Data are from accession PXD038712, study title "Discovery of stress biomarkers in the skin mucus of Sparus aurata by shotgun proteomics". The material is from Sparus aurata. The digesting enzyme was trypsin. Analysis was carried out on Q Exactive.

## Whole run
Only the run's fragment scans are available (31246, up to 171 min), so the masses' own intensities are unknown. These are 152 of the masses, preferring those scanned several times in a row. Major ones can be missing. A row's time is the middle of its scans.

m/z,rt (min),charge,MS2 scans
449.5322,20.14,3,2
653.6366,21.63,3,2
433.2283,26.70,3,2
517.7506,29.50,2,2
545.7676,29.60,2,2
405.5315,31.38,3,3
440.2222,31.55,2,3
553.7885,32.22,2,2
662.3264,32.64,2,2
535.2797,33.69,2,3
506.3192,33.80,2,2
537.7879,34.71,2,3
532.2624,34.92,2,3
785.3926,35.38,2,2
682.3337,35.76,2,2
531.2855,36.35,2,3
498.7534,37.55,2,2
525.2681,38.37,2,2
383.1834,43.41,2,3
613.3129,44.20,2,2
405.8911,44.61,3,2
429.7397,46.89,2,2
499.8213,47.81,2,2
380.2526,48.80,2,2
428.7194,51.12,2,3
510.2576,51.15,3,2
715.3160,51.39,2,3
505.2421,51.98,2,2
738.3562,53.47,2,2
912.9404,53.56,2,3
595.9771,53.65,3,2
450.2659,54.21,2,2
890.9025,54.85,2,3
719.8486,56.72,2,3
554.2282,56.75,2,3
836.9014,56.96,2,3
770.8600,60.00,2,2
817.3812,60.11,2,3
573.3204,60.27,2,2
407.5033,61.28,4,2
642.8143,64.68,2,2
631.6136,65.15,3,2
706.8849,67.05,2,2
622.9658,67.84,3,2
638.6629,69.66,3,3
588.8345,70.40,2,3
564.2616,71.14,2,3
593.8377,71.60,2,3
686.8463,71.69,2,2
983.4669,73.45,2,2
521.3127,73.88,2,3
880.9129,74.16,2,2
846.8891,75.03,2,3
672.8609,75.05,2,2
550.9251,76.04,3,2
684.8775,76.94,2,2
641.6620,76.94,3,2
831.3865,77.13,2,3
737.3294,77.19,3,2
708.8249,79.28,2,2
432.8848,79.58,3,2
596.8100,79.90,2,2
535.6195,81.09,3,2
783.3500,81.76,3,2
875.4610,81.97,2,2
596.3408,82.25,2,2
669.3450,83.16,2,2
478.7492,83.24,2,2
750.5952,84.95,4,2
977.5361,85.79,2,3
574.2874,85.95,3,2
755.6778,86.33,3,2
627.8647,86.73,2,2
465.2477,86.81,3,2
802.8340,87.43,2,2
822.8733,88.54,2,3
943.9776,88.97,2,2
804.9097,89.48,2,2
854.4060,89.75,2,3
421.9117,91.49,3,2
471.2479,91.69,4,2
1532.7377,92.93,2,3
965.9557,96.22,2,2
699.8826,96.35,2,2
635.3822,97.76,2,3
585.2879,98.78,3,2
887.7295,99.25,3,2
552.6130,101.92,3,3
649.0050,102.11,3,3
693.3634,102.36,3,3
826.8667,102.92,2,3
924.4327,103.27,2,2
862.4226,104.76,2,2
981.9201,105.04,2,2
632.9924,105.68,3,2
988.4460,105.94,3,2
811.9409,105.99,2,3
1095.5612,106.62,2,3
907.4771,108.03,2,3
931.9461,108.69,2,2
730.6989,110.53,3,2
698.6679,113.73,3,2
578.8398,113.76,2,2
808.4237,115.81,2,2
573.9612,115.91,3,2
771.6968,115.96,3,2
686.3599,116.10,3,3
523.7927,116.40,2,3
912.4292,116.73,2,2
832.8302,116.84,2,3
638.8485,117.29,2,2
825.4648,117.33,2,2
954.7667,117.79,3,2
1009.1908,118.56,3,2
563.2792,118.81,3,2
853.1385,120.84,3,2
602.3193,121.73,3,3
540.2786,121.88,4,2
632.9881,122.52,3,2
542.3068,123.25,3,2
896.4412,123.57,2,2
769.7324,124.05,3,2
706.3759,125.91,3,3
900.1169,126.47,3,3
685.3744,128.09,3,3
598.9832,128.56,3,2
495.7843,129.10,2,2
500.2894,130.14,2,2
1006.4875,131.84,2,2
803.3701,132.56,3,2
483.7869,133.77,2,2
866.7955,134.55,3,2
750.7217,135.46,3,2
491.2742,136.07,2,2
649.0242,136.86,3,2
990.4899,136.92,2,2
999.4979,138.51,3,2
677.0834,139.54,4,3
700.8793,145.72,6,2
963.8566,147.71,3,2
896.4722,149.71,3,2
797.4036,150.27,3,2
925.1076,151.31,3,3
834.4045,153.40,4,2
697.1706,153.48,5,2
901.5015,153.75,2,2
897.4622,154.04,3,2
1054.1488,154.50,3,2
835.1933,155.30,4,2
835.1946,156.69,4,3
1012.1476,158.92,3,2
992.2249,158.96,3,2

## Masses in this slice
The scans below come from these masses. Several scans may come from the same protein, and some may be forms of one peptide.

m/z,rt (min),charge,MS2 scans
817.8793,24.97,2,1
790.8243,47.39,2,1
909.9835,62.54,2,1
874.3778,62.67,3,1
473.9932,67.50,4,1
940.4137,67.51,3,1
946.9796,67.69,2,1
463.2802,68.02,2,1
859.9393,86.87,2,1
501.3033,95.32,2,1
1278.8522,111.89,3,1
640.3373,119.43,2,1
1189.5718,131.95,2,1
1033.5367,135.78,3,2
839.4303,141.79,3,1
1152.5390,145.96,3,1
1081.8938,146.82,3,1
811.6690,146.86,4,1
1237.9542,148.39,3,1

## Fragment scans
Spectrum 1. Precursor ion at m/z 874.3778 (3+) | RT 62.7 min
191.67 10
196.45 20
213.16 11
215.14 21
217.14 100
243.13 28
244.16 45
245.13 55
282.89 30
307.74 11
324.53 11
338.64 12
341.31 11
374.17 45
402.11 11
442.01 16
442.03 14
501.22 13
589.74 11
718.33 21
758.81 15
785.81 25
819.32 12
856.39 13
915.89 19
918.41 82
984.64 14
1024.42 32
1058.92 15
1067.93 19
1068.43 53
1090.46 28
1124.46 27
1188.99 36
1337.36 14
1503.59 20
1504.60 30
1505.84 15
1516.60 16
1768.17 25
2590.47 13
Ions assigned: LE-CO internal at 215.14 | a2 at 217.14 | LE internal at 243.13 | b2 at 245.13 | b3 at 374.17 | y14++ at 758.81 | y17++ at 915.89 | y8 at 918.41 | y19++ at 1024.42 | y20-H2O++ at 1058.92 | y20++ at 1067.93 | y10 at 1090.46 | y21++ at 1124.46 | y22++ at 1188.99 | y14 at 1516.60
ID: MLELSGC[Carbamidomethyl]SQVDSSHGDPEETETGR [90%]
Protein: GRIP and coiled-coil domain containing 2 (GCC2, A0A671X7U7)

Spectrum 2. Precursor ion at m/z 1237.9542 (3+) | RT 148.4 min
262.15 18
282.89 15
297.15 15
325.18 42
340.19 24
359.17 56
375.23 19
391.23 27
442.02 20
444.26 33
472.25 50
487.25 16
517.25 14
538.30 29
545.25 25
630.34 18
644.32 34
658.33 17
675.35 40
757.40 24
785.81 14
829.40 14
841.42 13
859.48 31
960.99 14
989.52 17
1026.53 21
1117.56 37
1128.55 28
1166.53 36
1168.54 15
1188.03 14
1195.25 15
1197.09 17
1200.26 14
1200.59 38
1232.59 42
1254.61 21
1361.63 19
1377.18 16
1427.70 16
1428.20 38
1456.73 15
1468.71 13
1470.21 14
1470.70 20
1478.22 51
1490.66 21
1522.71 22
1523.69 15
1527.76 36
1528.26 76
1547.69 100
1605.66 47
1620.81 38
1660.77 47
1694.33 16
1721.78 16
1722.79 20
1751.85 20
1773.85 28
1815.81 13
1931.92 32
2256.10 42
Ions assigned: y2 at 262.15 | b3 at 325.18 | PNF internal at 359.17 | y3 at 375.23 | a4 at 444.26 | b4 at 472.25 | y4 at 538.30 | PNFW internal at 545.25 | a5 at 630.34 | PNFWV internal at 644.32 | b5 at 658.33 | y5 at 675.35 | b6 at 757.40 | b14++ at 841.42 | y7 at 859.48 | b17-H2O++ at 960.99 | b18++ at 1026.53 | y9 at 1117.56 | y20++ at 1128.55 | y21++ at 1197.09 | y31+++ at 1200.26 | y31+++ isotope at 1200.59 | y10 at 1232.59 | y11 at 1361.63 | y24++ at 1377.18 | y25++ at 1427.70 | y25++ isotope at 1428.20 | b12 at 1456.73 | y26++ at 1478.22 | y12 at 1490.66 | y27++ at 1527.76 | y27++ isotope at 1528.26 | y13 at 1547.69 | y28++ at 1620.81 | y14 at 1660.77 | y29++ at 1694.33 | y15 at 1773.85 | y17 at 1931.92 | y20 at 2256.10
ID: IPNFWVTTFVNHPQVSALLGEEDEEALHYLSR [99%]
Protein: SET nuclear proto-oncogene (seta, A0A671X7Q3)

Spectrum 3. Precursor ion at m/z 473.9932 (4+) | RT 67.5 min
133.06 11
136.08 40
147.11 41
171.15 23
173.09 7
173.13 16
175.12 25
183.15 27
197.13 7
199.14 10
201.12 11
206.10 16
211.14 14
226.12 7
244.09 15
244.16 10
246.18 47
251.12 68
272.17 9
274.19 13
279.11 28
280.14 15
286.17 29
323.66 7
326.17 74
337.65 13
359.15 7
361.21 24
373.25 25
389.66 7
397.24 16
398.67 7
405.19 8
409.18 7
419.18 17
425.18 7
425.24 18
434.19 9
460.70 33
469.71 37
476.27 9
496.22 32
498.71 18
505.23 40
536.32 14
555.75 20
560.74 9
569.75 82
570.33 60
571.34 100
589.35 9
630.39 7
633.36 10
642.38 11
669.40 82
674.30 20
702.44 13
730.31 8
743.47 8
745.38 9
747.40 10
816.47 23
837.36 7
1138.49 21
Ions assigned: Y immonium at 136.08 | y1 at 147.11 | TA internal at 173.09 | PI-CO internal at 183.15 | PI internal at 211.14 | y2 at 246.18 | b3 at 280.14 | y5++ at 286.17 | PID internal at 326.17 | b7++ at 337.65 | y3 at 361.21 | b4 at 409.18 | b8++ at 419.18 | PIDV internal at 425.24 | b9-H2O++ at 460.70 | b9++ at 469.71 | b10-H2O++ at 496.22 | b10++ at 505.23 | b11-H2O++ at 560.74 | b11++ at 569.75 | y5 at 571.34 | y6 at 642.38 | b7 at 674.30 | b8 at 837.36 | b11 at 1138.49
ID: AAHEAGHYTAEIAPIDVK [99%]
Protein: 3-ketoacyl-CoA thiolase, mitochondrial (ACAA2, A0A0B4KJJ6)

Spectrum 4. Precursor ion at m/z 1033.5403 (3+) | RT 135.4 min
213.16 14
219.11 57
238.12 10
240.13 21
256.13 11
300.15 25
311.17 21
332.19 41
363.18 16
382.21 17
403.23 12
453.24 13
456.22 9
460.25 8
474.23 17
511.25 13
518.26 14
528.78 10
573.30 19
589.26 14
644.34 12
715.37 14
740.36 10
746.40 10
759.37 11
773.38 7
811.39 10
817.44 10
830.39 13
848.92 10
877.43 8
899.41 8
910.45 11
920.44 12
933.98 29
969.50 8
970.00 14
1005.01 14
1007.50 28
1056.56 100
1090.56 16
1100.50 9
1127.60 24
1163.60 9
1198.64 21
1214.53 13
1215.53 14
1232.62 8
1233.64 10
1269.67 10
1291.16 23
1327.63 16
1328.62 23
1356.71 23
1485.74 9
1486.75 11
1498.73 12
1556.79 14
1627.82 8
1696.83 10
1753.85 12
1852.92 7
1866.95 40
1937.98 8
Ions assigned: b2 at 219.11 | PSA-H2O internal at 238.12 | AAP internal at 240.13 | PSA internal at 256.13 | LAD internal at 300.15 | AAPA internal at 311.17 | b3 at 332.19 | PAAAA internal at 382.21 | b4 at 403.23 | PAAAAA internal at 453.24 | PSAFA internal at 474.23 | PAAAAE internal at 511.25 | b5 at 518.26 | y11++ at 528.78 | PSAFAV internal at 573.30 | y7 at 746.40 | b8 at 773.38 | y8 at 817.44 | b9 at 920.44 | y21++ at 933.98 | y22++ at 969.50 | y22++ isotope at 970.00 | y23++ at 1005.01 | y11 at 1056.56 | b11 at 1090.56 | y12 at 1127.60 | y26++ at 1163.60 | y13 at 1198.64 | b13 at 1232.62 | y14 at 1269.67 | y29++ at 1291.16 | y15 at 1356.71 | y16 at 1485.74 | y16 isotope at 1486.75 | y17 at 1556.79 | y18 at 1627.82 | y21 at 1866.95 | y22 at 1937.98
ID: AFLADPSAFAVAAPAAAAESAAAPAAAAAKEEAK [90%]
Protein: 60S acidic ribosomal protein P0 (RPLP0, A0A671TJZ8)

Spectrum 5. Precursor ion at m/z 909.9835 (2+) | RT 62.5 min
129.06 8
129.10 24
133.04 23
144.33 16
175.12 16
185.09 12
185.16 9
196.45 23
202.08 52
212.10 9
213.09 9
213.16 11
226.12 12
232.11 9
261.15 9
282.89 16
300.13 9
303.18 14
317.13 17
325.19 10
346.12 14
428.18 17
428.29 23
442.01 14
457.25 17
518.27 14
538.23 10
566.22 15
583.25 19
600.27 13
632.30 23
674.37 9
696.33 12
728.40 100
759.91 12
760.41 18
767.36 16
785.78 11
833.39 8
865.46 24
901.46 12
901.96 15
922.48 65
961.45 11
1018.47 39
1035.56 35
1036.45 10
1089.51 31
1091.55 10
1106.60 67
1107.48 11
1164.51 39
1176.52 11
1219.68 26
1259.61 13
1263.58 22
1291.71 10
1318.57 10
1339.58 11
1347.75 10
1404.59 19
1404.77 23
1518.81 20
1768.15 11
Ions assigned: GA internal at 129.06 | y1 at 175.12 | b2 at 202.08 | NGGA internal at 300.13 | y3 at 303.18 | y6 at 518.27 | b7-NH3 at 583.25 | b7 at 600.27 | y15++ at 674.37 | b8-NH3 at 696.33 | y8 at 728.40 | y17++ at 759.91 | y17++ isotope at 760.41 | b9-NH3 at 767.36 | y9 at 865.46 | precursor-NH3++ at 901.46 | precursor-NH3++ isotope at 901.96 | y10 at 922.48 | y11 at 1035.56 | b12 at 1091.55 | y12 at 1106.60 | y13 at 1219.68 | y15 at 1347.75 | y16 at 1404.77 | y17 at 1518.81
ID: SNVNGGAIAIGHPLGASGAR [99%]
Protein: 3-ketoacyl-CoA thiolase, mitochondrial (ACAA2, A0A0B4KJJ6)

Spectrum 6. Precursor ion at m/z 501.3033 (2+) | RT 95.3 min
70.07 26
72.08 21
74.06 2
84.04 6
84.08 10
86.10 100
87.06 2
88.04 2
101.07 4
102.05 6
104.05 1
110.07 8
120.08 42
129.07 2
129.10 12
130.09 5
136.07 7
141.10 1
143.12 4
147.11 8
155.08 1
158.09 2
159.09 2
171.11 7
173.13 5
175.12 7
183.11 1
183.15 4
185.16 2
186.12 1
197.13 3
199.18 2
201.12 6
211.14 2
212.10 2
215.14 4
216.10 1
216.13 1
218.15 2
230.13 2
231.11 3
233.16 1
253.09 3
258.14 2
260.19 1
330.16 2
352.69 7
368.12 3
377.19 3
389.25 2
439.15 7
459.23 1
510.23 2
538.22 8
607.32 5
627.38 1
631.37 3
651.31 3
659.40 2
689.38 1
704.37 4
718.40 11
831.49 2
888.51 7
Ions assigned: T immonium at 74.06 | E-H2O immonium at 84.04 | L/I immonium at 86.10 | E immonium at 102.05 | a2 at 143.12 | y1-NH3 at 158.09 | b2 at 171.11 | y1 at 175.12 | GIS internal at 258.14 | ISE internal at 330.16 | y3 at 389.25 | y5 at 631.37 | y6 at 718.40 | y7 at 831.49 | y8 at 888.51
ID: IGISELITR [99%]
Protein: Clustered mitochondria protein homolog (CLUH, A0A671XM97)

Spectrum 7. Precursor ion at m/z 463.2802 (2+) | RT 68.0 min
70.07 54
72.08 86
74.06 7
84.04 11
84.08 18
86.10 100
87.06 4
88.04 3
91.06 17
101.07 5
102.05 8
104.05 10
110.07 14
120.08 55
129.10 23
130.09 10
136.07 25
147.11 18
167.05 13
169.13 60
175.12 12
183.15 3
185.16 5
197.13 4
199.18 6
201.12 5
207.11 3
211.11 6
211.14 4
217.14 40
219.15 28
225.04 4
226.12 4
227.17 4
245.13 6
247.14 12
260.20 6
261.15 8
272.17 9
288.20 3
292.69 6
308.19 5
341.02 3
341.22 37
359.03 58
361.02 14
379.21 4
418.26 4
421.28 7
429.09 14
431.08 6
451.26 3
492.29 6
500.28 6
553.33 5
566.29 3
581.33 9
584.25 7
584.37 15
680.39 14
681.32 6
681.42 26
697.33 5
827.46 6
Ions assigned: P immonium at 70.07 | K-NH3 immonium at 84.08 | L/I immonium at 86.10 | N immonium at 87.06 | M immonium at 104.05 | y1-H2O at 129.10 | y1-NH3 at 130.09 | y1 at 147.11 | a2 at 217.14 | b2 at 245.13 | y2 at 261.15 | y5++ at 292.69 | PPL internal at 308.19 | y6++ at 341.22 | PPLI internal at 421.28 | y5 at 584.37 | y6 at 681.42
ID: LMPPLINK [90%]
Protein: Transportin 2 (LOC115575248, A0A671WT06)
Likely interfering peptide: VFVYGTLK [z=2] - b2 at 247.14 | y2 at 260.20 | y4 at 418.26 | b5 at 566.29 | y5 at 581.33 | y6 at 680.39 | y7 at 827.46

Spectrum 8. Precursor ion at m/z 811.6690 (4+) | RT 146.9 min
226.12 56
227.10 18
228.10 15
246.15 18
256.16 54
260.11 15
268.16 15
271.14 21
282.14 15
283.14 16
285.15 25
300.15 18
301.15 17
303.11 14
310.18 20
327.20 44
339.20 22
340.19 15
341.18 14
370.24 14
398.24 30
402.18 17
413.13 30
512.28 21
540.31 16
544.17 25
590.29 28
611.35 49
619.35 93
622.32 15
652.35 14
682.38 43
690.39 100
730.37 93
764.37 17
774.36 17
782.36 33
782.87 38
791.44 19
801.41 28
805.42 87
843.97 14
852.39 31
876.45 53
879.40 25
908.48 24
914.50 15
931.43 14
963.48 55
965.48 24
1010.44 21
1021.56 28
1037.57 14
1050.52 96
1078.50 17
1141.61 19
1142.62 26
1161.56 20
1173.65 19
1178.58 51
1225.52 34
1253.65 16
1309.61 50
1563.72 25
Ions assigned: PE internal at 227.10 | y2 at 246.15 | b3 at 256.16 | MQ internal at 260.11 | VAP internal at 268.16 | GNV internal at 271.14 | VNS-H2O internal at 283.14 | AGGV internal at 285.15 | VNS internal at 301.15 | MGN internal at 303.11 | y5++ at 310.18 | b4 at 327.20 | PEL internal at 340.19 | a5 at 370.24 | b5 at 398.24 | MGNV internal at 402.18 | b7 at 512.28 | b8 at 611.35 | y5 at 619.35 | b9 at 682.38 | y6 at 690.39 | y7 at 805.42 | y8 at 876.45 | b11 at 908.48 | y9 at 963.48 | b12 at 1021.56 | y10 at 1050.52 | y11-NH3 at 1161.56 | y11 at 1178.58 | y12 at 1309.61
ID: AALAAGGVAPELVNSVIMGNVMQSSADAPYIAR [99%]
Protein: 3-ketoacyl-CoA thiolase, mitochondrial (ACAA2, A0A0B4KJJ6)
Likely interfering peptide: ASSILLTAIPQISQMDWAQTMK [z=3] - y6 at 764.37 | y7 at 879.40 | y8 at 1010.44 | y10 at 1225.52 | y13 at 1563.72

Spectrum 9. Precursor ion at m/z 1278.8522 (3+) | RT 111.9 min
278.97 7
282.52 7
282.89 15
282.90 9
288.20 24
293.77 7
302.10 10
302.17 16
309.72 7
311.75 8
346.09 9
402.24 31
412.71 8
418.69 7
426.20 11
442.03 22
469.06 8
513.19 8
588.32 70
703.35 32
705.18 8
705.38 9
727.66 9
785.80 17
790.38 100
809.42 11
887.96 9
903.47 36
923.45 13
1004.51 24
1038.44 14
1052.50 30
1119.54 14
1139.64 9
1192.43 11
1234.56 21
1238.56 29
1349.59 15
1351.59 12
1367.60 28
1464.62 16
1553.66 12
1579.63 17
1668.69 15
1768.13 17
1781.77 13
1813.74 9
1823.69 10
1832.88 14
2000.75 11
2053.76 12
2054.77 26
Ions assigned: y2 at 288.20 | GED internal at 302.10 | b3 at 302.17 | DDD internal at 346.09 | y3 at 402.24 | y4 at 588.32 | y5 at 703.35 | y6 at 790.38 | b7 at 809.42 | y7 at 903.47 | b9 at 923.45 | y8 at 1004.51 | b10 at 1052.50 | y9 at 1119.54 | y10 at 1234.56 | b12 at 1238.56 | y11 at 1349.59 | b13 at 1367.60 | y12 at 1464.62 | b15 at 1553.66 | y13 at 1579.63 | b16 at 1668.69 | b17 at 1781.77 | y17 at 2053.76 | y17 isotope at 2054.77
ID: TVTLQHEGGEGEEGEDIEDDDDDDDDTLSDWNLR [99%]
Protein: Transportin 2 (LOC115575248, A0A671WT06)

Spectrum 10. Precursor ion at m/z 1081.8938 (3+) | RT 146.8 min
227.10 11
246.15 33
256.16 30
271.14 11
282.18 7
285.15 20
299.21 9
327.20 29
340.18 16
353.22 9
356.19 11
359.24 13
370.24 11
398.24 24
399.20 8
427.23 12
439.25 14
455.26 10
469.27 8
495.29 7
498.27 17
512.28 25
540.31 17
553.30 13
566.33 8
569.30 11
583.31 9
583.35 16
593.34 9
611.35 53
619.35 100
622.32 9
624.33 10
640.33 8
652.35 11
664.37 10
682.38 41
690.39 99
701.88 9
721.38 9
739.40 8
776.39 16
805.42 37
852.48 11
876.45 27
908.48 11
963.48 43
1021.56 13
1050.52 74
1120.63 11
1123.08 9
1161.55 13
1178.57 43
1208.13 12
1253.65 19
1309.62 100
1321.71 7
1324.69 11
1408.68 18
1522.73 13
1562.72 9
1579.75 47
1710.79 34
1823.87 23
The same neutral mass as scan 8, at another charge and at about the same time. Shared peaks include scan 8's y5, y6, y7, y8, y9, y10, y11 and y12.
Ions assigned: PE internal at 227.10 | y2 at 246.15 | b3 at 256.16 | GNV internal at 271.14 | AGGV internal at 285.15 | a4 at 299.21 | b4 at 327.20 | PEL internal at 340.18 | y3 at 359.24 | a5 at 370.24 | b5 at 398.24 | PELV internal at 439.25 | b6 at 455.26 | b7 at 512.28 | PELVN internal at 553.30 | a8 at 583.35 | b8-H2O at 593.34 | b8 at 611.35 | y5 at 619.35 | PELVNS internal at 640.33 | b9-H2O at 664.37 | b9 at 682.38 | y6 at 690.39 | y7 at 805.42 | y8 at 876.45 | b11 at 908.48 | y9 at 963.48 | b12 at 1021.56 | y10 at 1050.52 | b13 at 1120.63 | y11-NH3 at 1161.55 | y11 at 1178.57 | y12 at 1309.62 | b15 at 1321.71 | y13 at 1408.68 | y14 at 1522.73 | y15-NH3 at 1562.72 | y15 at 1579.75 | y16 at 1710.79 | y17 at 1823.87
ID: AALAAGGVAPELVNSVIMGNVMQSSADAPYIAR [90%]
Protein: 3-ketoacyl-CoA thiolase, mitochondrial (ACAA2, A0A0B4KJJ6)

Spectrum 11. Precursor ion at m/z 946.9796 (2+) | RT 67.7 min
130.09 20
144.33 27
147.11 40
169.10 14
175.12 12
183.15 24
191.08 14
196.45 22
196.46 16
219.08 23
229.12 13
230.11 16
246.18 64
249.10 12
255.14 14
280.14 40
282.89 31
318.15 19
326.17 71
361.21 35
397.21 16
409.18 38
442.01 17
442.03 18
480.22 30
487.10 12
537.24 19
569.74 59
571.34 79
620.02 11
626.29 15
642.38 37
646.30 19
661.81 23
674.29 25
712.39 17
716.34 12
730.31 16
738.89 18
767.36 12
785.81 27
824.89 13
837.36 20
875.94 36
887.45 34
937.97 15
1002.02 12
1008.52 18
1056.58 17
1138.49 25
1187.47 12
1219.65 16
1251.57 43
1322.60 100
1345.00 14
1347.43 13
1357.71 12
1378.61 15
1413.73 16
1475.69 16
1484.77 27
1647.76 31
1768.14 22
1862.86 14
Same neutral mass as scan 3, in a different charge state and at about the same time. Recurring here: scan 3's b8, b11, b11++, y1, y2, y3, y5 and y6.
Ions assigned: y1-NH3 at 130.09 | y1 at 147.11 | AP internal at 169.10 | ID internal at 229.12 | y2 at 246.18 | b3 at 280.14 | PID internal at 326.17 | y3 at 361.21 | APID internal at 397.21 | b4 at 409.18 | b5 at 480.22 | b6 at 537.24 | b11++ at 569.74 | y5 at 571.34 | b12++ at 626.29 | y6 at 642.38 | a7 at 646.30 | b13++ at 661.81 | b7 at 674.29 | b8 at 837.36 | y16++ at 875.94 | precursor-H2O++ at 937.97 | y10 at 1056.58 | b11 at 1138.49 | y11 at 1219.65 | b12 at 1251.57 | b13 at 1322.60 | y13 at 1413.73 | y14 at 1484.77 | b16 at 1647.76
ID: AAHEAGHYTAEIAPIDVK [99%]
Protein: 3-ketoacyl-CoA thiolase, mitochondrial (ACAA2, A0A0B4KJJ6)

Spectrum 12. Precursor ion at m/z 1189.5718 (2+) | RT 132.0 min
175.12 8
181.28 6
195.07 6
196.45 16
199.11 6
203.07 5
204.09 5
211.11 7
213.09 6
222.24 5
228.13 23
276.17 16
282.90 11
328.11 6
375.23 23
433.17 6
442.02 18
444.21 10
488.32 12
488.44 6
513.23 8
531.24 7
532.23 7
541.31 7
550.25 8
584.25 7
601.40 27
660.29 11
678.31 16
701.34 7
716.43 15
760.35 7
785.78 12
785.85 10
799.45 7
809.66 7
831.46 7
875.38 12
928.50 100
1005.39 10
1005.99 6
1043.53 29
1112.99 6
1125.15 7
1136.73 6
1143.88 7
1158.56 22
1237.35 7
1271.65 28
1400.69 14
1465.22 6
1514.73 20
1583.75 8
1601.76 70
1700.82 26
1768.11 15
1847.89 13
Ions assigned: y1 at 175.12 | DS internal at 203.07 | b2-NH3 at 211.11 | DP internal at 213.09 | b2 at 228.13 | y2 at 276.17 | DDP internal at 328.11 | y3 at 375.23 | b4 at 444.21 | y4 at 488.32 | b5-H2O at 513.23 | b5 at 531.24 | y5 at 601.40 | b6-H2O at 660.29 | b6 at 678.31 | y6 at 716.43 | b7-NH3 at 760.35 | y8 at 928.50 | y9 at 1043.53 | y10 at 1158.56 | y11 at 1271.65 | y12 at 1400.69 | y13 at 1514.73 | y14-H2O at 1583.75 | y14 at 1601.76 | y15 at 1700.82 | y16 at 1847.89
ID: VQTDSFVSNELDDPDDLIVTR [99%]
Protein: Translation initiation factor eIF2B subunit delta (EIF2B4, A0A671V5J2)

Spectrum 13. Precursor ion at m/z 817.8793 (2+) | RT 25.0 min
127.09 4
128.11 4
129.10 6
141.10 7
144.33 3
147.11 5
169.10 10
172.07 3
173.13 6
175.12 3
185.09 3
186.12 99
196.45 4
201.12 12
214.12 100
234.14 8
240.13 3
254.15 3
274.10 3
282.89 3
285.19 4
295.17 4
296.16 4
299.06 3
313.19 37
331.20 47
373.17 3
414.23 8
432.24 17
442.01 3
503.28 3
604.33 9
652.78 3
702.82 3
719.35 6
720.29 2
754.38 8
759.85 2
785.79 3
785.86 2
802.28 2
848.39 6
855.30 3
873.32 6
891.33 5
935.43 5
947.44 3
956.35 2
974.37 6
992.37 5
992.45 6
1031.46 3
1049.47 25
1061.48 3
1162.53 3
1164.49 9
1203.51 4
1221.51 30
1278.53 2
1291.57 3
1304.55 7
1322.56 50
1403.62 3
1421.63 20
Ions assigned: y1-H2O at 129.10 | y1 at 147.11 | VT-CO internal at 173.13 | PS internal at 185.09 | a2 at 186.12 | VT internal at 201.12 | b2 at 214.12 | y2 at 234.14 | TGD internal at 274.10 | a3 at 285.19 | b3-H2O at 295.17 | b3-NH3 at 296.16 | b3 at 313.19 | y3 at 331.20 | VTGD internal at 373.17 | b4 at 414.23 | y4 at 432.24 | y5 at 503.28 | y6 at 604.33 | y14-H2O++ at 652.78 | y7 at 719.35 | y8 at 848.39 | y9 at 935.43 | y10 at 992.45 | y11-H2O at 1031.46 | y11 at 1049.47 | y12 at 1164.49 | b13 at 1203.51 | y13 at 1221.51 | b14 at 1304.55 | y14 at 1322.56 | y15-H2O at 1403.62 | y15 at 1421.63
ID: NVVTGDGGSEDTATPSK [99%]
Protein: Tetratricopeptide repeat domain 33 (TTC33, A0A671W2B3)

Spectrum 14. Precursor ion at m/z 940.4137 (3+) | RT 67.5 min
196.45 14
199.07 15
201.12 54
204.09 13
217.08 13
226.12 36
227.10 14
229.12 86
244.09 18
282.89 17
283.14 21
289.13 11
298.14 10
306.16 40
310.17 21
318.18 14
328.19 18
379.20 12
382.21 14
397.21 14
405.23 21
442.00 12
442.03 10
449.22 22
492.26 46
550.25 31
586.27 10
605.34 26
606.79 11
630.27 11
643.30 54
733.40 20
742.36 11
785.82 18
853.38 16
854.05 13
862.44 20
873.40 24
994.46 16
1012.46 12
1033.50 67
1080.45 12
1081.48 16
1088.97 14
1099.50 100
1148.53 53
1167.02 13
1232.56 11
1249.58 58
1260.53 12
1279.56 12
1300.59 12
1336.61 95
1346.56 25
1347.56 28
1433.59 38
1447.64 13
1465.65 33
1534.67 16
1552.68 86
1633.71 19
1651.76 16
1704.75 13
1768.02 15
Ions assigned: b3-H2O at 244.09 | PQG internal at 283.14 | y3 at 318.18 | PQGV internal at 382.21 | y4 at 449.22 | y10++ at 550.25 | y5 at 586.27 | y11++ at 630.27 | b7 at 643.30 | y7 at 742.36 | y24+++ at 853.38 | y8 at 873.40 | y20-NH3++ at 1080.45 | y10-H2O at 1081.48 | y20++ at 1088.97 | y10 at 1099.50 | y22++ at 1167.02 | y24++ at 1279.56 | y12 at 1346.56 | y12 isotope at 1347.56 | y13 at 1433.59 | y15 at 1633.71 | y16 at 1704.75
ID: SSSPQGVNQETASISSC[Carbamidomethyl]PEMVGHMGNK [99%]
Protein: Connector enhancer of kinase suppressor of Ras 1 (cnksr1, A0A671VAN0)

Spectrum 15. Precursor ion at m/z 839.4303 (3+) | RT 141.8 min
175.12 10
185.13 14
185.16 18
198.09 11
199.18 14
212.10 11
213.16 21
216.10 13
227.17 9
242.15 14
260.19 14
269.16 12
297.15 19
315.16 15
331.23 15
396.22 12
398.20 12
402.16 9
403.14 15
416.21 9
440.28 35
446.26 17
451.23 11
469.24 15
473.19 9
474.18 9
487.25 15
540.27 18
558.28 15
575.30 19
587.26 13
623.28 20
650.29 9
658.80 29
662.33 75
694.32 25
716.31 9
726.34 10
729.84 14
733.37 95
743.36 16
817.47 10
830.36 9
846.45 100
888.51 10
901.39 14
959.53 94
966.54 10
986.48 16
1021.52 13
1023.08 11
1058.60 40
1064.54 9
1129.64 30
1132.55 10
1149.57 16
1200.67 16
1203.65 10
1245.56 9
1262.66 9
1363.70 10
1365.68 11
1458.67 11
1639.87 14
Ions assigned: IA internal at 185.13 | VL-CO internal at 185.16 | b3-H2O at 198.09 | LI-CO internal at 199.18 | VL internal at 213.16 | b3 at 216.10 | LI internal at 227.17 | AAV internal at 242.15 | y2 at 260.19 | b4-H2O at 297.15 | b4 at 315.16 | y3 at 331.23 | b5-H2O at 398.20 | ASED internal at 403.14 | b5 at 416.21 | y4 at 446.26 | b6-H2O at 469.24 | b6 at 487.25 | b7-H2O at 540.27 | b7 at 558.28 | y5 at 575.30 | y6 at 662.33 | b9-NH3 at 726.34 | y7 at 733.37 | b9 at 743.36 | y8 at 846.45 | y9 at 959.53 | b12 at 986.48 | y10 at 1058.60 | y11 at 1129.64 | y12 at 1200.67 | b15 at 1245.56 | b18 at 1458.67
ID: GGTVTAANASGVSDGAAAVLIASEDALK [99%]
Protein: 3-ketoacyl-CoA thiolase, mitochondrial (ACAA2, A0A0B4KJJ6)

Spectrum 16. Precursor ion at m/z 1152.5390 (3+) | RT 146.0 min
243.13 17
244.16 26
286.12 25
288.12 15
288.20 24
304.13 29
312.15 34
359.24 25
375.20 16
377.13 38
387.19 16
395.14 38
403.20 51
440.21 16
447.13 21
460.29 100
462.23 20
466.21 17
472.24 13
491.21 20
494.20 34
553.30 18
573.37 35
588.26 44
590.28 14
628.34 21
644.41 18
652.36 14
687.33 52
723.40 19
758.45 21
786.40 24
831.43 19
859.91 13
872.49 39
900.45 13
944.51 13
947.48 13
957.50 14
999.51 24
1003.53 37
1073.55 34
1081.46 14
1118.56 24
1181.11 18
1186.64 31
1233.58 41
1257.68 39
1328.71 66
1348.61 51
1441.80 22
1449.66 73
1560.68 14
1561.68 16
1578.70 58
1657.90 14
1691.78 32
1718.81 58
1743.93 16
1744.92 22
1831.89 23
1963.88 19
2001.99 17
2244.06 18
Ions assigned: LE internal at 243.13 | y2 at 288.20 | PVD internal at 312.15 | y3 at 359.24 | b3-H2O at 377.13 | b3 at 395.14 | TDDD internal at 447.13 | y4 at 460.29 | a4 at 466.21 | VDFE internal at 491.21 | b4 at 494.20 | y5 at 573.37 | PVDFE internal at 588.26 | y6 at 644.41 | PVDFEV internal at 687.33 | y7 at 758.45 | y8 at 872.49 | y9 at 1003.53 | b9 at 1081.46 | y10 at 1118.56 | y11 at 1233.58 | y12 at 1348.61 | y13 at 1449.66 | y14-H2O at 1560.68 | y14-NH3 at 1561.68 | y14 at 1578.70 | y15 at 1691.78 | y18 at 1963.88
ID: FSC[Carbamidomethyl]VPVDFEVVNVNSALETDDDMNNAITAIR [99%]
Protein: Isocitrate dehydrogenase [NAD] subunit, mitochondrial (IDH3G, A0A671XPW1)

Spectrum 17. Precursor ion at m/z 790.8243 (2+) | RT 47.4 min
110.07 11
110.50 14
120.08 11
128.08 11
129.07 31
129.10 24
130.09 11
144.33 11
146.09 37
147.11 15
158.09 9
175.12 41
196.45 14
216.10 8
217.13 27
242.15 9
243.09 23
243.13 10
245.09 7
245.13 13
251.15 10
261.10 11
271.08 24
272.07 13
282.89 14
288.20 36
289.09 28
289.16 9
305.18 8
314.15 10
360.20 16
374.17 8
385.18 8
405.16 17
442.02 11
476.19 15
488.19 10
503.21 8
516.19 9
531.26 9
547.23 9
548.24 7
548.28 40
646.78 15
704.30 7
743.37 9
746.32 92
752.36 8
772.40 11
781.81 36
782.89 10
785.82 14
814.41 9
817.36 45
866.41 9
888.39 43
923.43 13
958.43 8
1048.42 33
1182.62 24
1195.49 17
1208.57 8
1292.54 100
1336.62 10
Ions assigned: F immonium at 120.08 | AG internal at 129.07 | y1-NH3 at 158.09 | y1 at 175.12 | PF-CO internal at 217.13 | PF internal at 245.13 | a2 at 261.10 | b2-H2O at 271.08 | b2-NH3 at 272.07 | b2 at 289.09 | y3 at 289.16 | y4 at 360.20 | C[Carbamidomethyl]PF internal at 405.16 | PFC[Carbamidomethyl]A internal at 476.19 | b4-NH3 at 516.19 | PFC[Carbamidomethyl]AA internal at 547.23 | y12++ at 646.78 | y7 at 746.32 | precursor-H2O++ at 781.81 | y8 at 817.36 | y9 at 888.39 | y10 at 1048.42 | y11 at 1195.49 | y12 at 1292.54
ID: QC[Carbamidomethyl]PFC[Carbamidomethyl]AAPC[Carbamidomethyl]EAGGR [99%]
Protein: Si:dkey-85k7.12 (A0A671UPQ6)
Likely interfering peptide: LAGASPATVAAAGGGASPR [z=2] - b3 at 242.15 | y9 at 743.37 | y10 at 814.41 | y14 at 1182.62

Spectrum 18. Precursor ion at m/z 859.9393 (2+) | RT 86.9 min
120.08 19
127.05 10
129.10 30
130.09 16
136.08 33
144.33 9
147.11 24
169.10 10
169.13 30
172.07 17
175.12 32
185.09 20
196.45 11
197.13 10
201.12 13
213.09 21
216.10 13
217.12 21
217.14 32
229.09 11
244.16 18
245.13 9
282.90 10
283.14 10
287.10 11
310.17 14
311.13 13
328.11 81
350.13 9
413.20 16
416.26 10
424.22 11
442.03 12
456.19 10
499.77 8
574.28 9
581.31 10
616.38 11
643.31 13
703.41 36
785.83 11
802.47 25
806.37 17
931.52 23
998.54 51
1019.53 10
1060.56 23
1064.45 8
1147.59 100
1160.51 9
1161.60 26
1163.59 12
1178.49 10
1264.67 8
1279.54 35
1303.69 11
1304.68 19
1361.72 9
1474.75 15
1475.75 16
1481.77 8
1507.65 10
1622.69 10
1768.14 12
Ions assigned: y1 at 175.12 | a2 at 217.14 | GNG internal at 229.09 | b2 at 245.13 | y3 at 416.26 | b5-NH3 at 456.19 | y5 at 616.38 | y6 at 703.41 | y7 at 802.47 | y8 at 931.52 | y9 at 1060.56 | y10 at 1147.59 | y12 at 1303.69 | y14 at 1474.75 | y14 isotope at 1475.75
ID: LMGNGVSEEVSTVQIR [99%]
Protein: Rho GTPase activating protein 27, like (arhgap27l, A0A671WHQ9)

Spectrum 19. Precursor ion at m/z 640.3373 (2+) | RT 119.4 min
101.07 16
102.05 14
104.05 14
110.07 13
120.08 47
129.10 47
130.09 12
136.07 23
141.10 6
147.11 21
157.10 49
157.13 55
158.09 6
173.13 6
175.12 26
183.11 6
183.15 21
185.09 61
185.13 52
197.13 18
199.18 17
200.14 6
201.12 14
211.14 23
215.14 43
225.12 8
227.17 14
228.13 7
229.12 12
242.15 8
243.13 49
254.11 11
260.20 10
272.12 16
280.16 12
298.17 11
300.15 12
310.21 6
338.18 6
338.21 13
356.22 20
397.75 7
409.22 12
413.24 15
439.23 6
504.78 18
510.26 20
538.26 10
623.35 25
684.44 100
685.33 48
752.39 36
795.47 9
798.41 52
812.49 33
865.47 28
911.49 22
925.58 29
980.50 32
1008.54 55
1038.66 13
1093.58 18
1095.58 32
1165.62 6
Ions assigned: E immonium at 102.05 | F immonium at 120.08 | a2 at 157.10 | y1-NH3 at 158.09 | y1 at 175.12 | b2 at 185.09 | b3-H2O at 254.11 | b3 at 272.12 | SPL-H2O internal at 280.16 | SPL internal at 298.17 | y3 at 409.22 | y8++ at 504.78 | y4 at 538.26 | y5 at 685.33 | y6 at 798.41 | y7 at 911.49 | y8 at 1008.54 | y9 at 1095.58
ID: SPSPLIFESFR [99%]
Protein: Connector enhancer of kinase suppressor of Ras 1 (cnksr1, A0A671VAN0)
Likely interfering peptide: ELLLQPVIISR [z=2] - b2 at 243.13 | b3 at 356.22 | y6 at 684.44 | y7 at 812.49 | y8 at 925.58 | y9 at 1038.66

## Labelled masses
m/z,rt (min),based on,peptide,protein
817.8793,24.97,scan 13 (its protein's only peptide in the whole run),NVVTGDGGSEDTATPSK,TTC33 (rests on one peptide)
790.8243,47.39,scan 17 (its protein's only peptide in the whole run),QC[Carbamidomethyl]PFC[Carbamidomethyl]AAPC[Carbamidomethyl]EAGGR,Si:dkey-85k7.12 (A0A671UPQ6) (rests on one peptide)
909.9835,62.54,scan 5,SNVNGGAIAIGHPLGASGAR,ACAA2
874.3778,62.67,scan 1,MLELSGC[Carbamidomethyl]SQVDSSHGDPEETETGR,GCC2
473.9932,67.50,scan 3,AAHEAGHYTAEIAPIDVK,ACAA2
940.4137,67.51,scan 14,SSSPQGVNQETASISSC[Carbamidomethyl]PEMVGHMGNK,cnksr1
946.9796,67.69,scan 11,AAHEAGHYTAEIAPIDVK,ACAA2
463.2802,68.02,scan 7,LMPPLINK,Transportin 2 (A0A671WT06)
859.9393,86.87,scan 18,LMGNGVSEEVSTVQIR,arhgap27l
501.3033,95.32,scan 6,IGISELITR,CLUH
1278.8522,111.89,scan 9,TVTLQHEGGEGEEGEDIEDDDDDDDDTLSDWNLR,Transportin 2 (A0A671WT06)
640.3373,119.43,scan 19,SPSPLIFESFR,cnksr1
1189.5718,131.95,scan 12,VQTDSFVSNELDDPDDLIVTR,EIF2B4
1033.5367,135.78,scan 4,AFLADPSAFAVAAPAAAAESAAAPAAAAAKEEAK,RPLP0
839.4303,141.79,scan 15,GGTVTAANASGVSDGAAAVLIASEDALK,ACAA2
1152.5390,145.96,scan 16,FSC[Carbamidomethyl]VPVDFEVVNVNSALETDDDMNNAITAIR,IDH3G
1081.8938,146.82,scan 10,AALAAGGVAPELVNSVIMGNVMQSSADAPYIAR,ACAA2
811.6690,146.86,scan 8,AALAAGGVAPELVNSVIMGNVMQSSADAPYIAR,ACAA2
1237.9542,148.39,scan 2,IPNFWVTTFVNHPQVSALLGEEDEEALHYLSR,seta

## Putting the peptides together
- Scans 3, 5, 8, 10, 11 and 15: 4 peptides of 3-ketoacyl-CoA thiolase, mitochondrial (ACAA2, A0A0B4KJJ6). These scans cover residues 39-71, 192-209, 242-269 and 341-360 of its 396 residues.
- Scans 7 and 9: 2 peptides of Transportin 2 (LOC115575248, A0A671WT06). These scans cover residues 342-375 and 564-571 of its 904 residues.
- Scans 14 and 19: 2 peptides of Connector enhancer of kinase suppressor of Ras 1 (cnksr1, A0A671VAN0). These scans cover residues 418-455 of its 852 residues.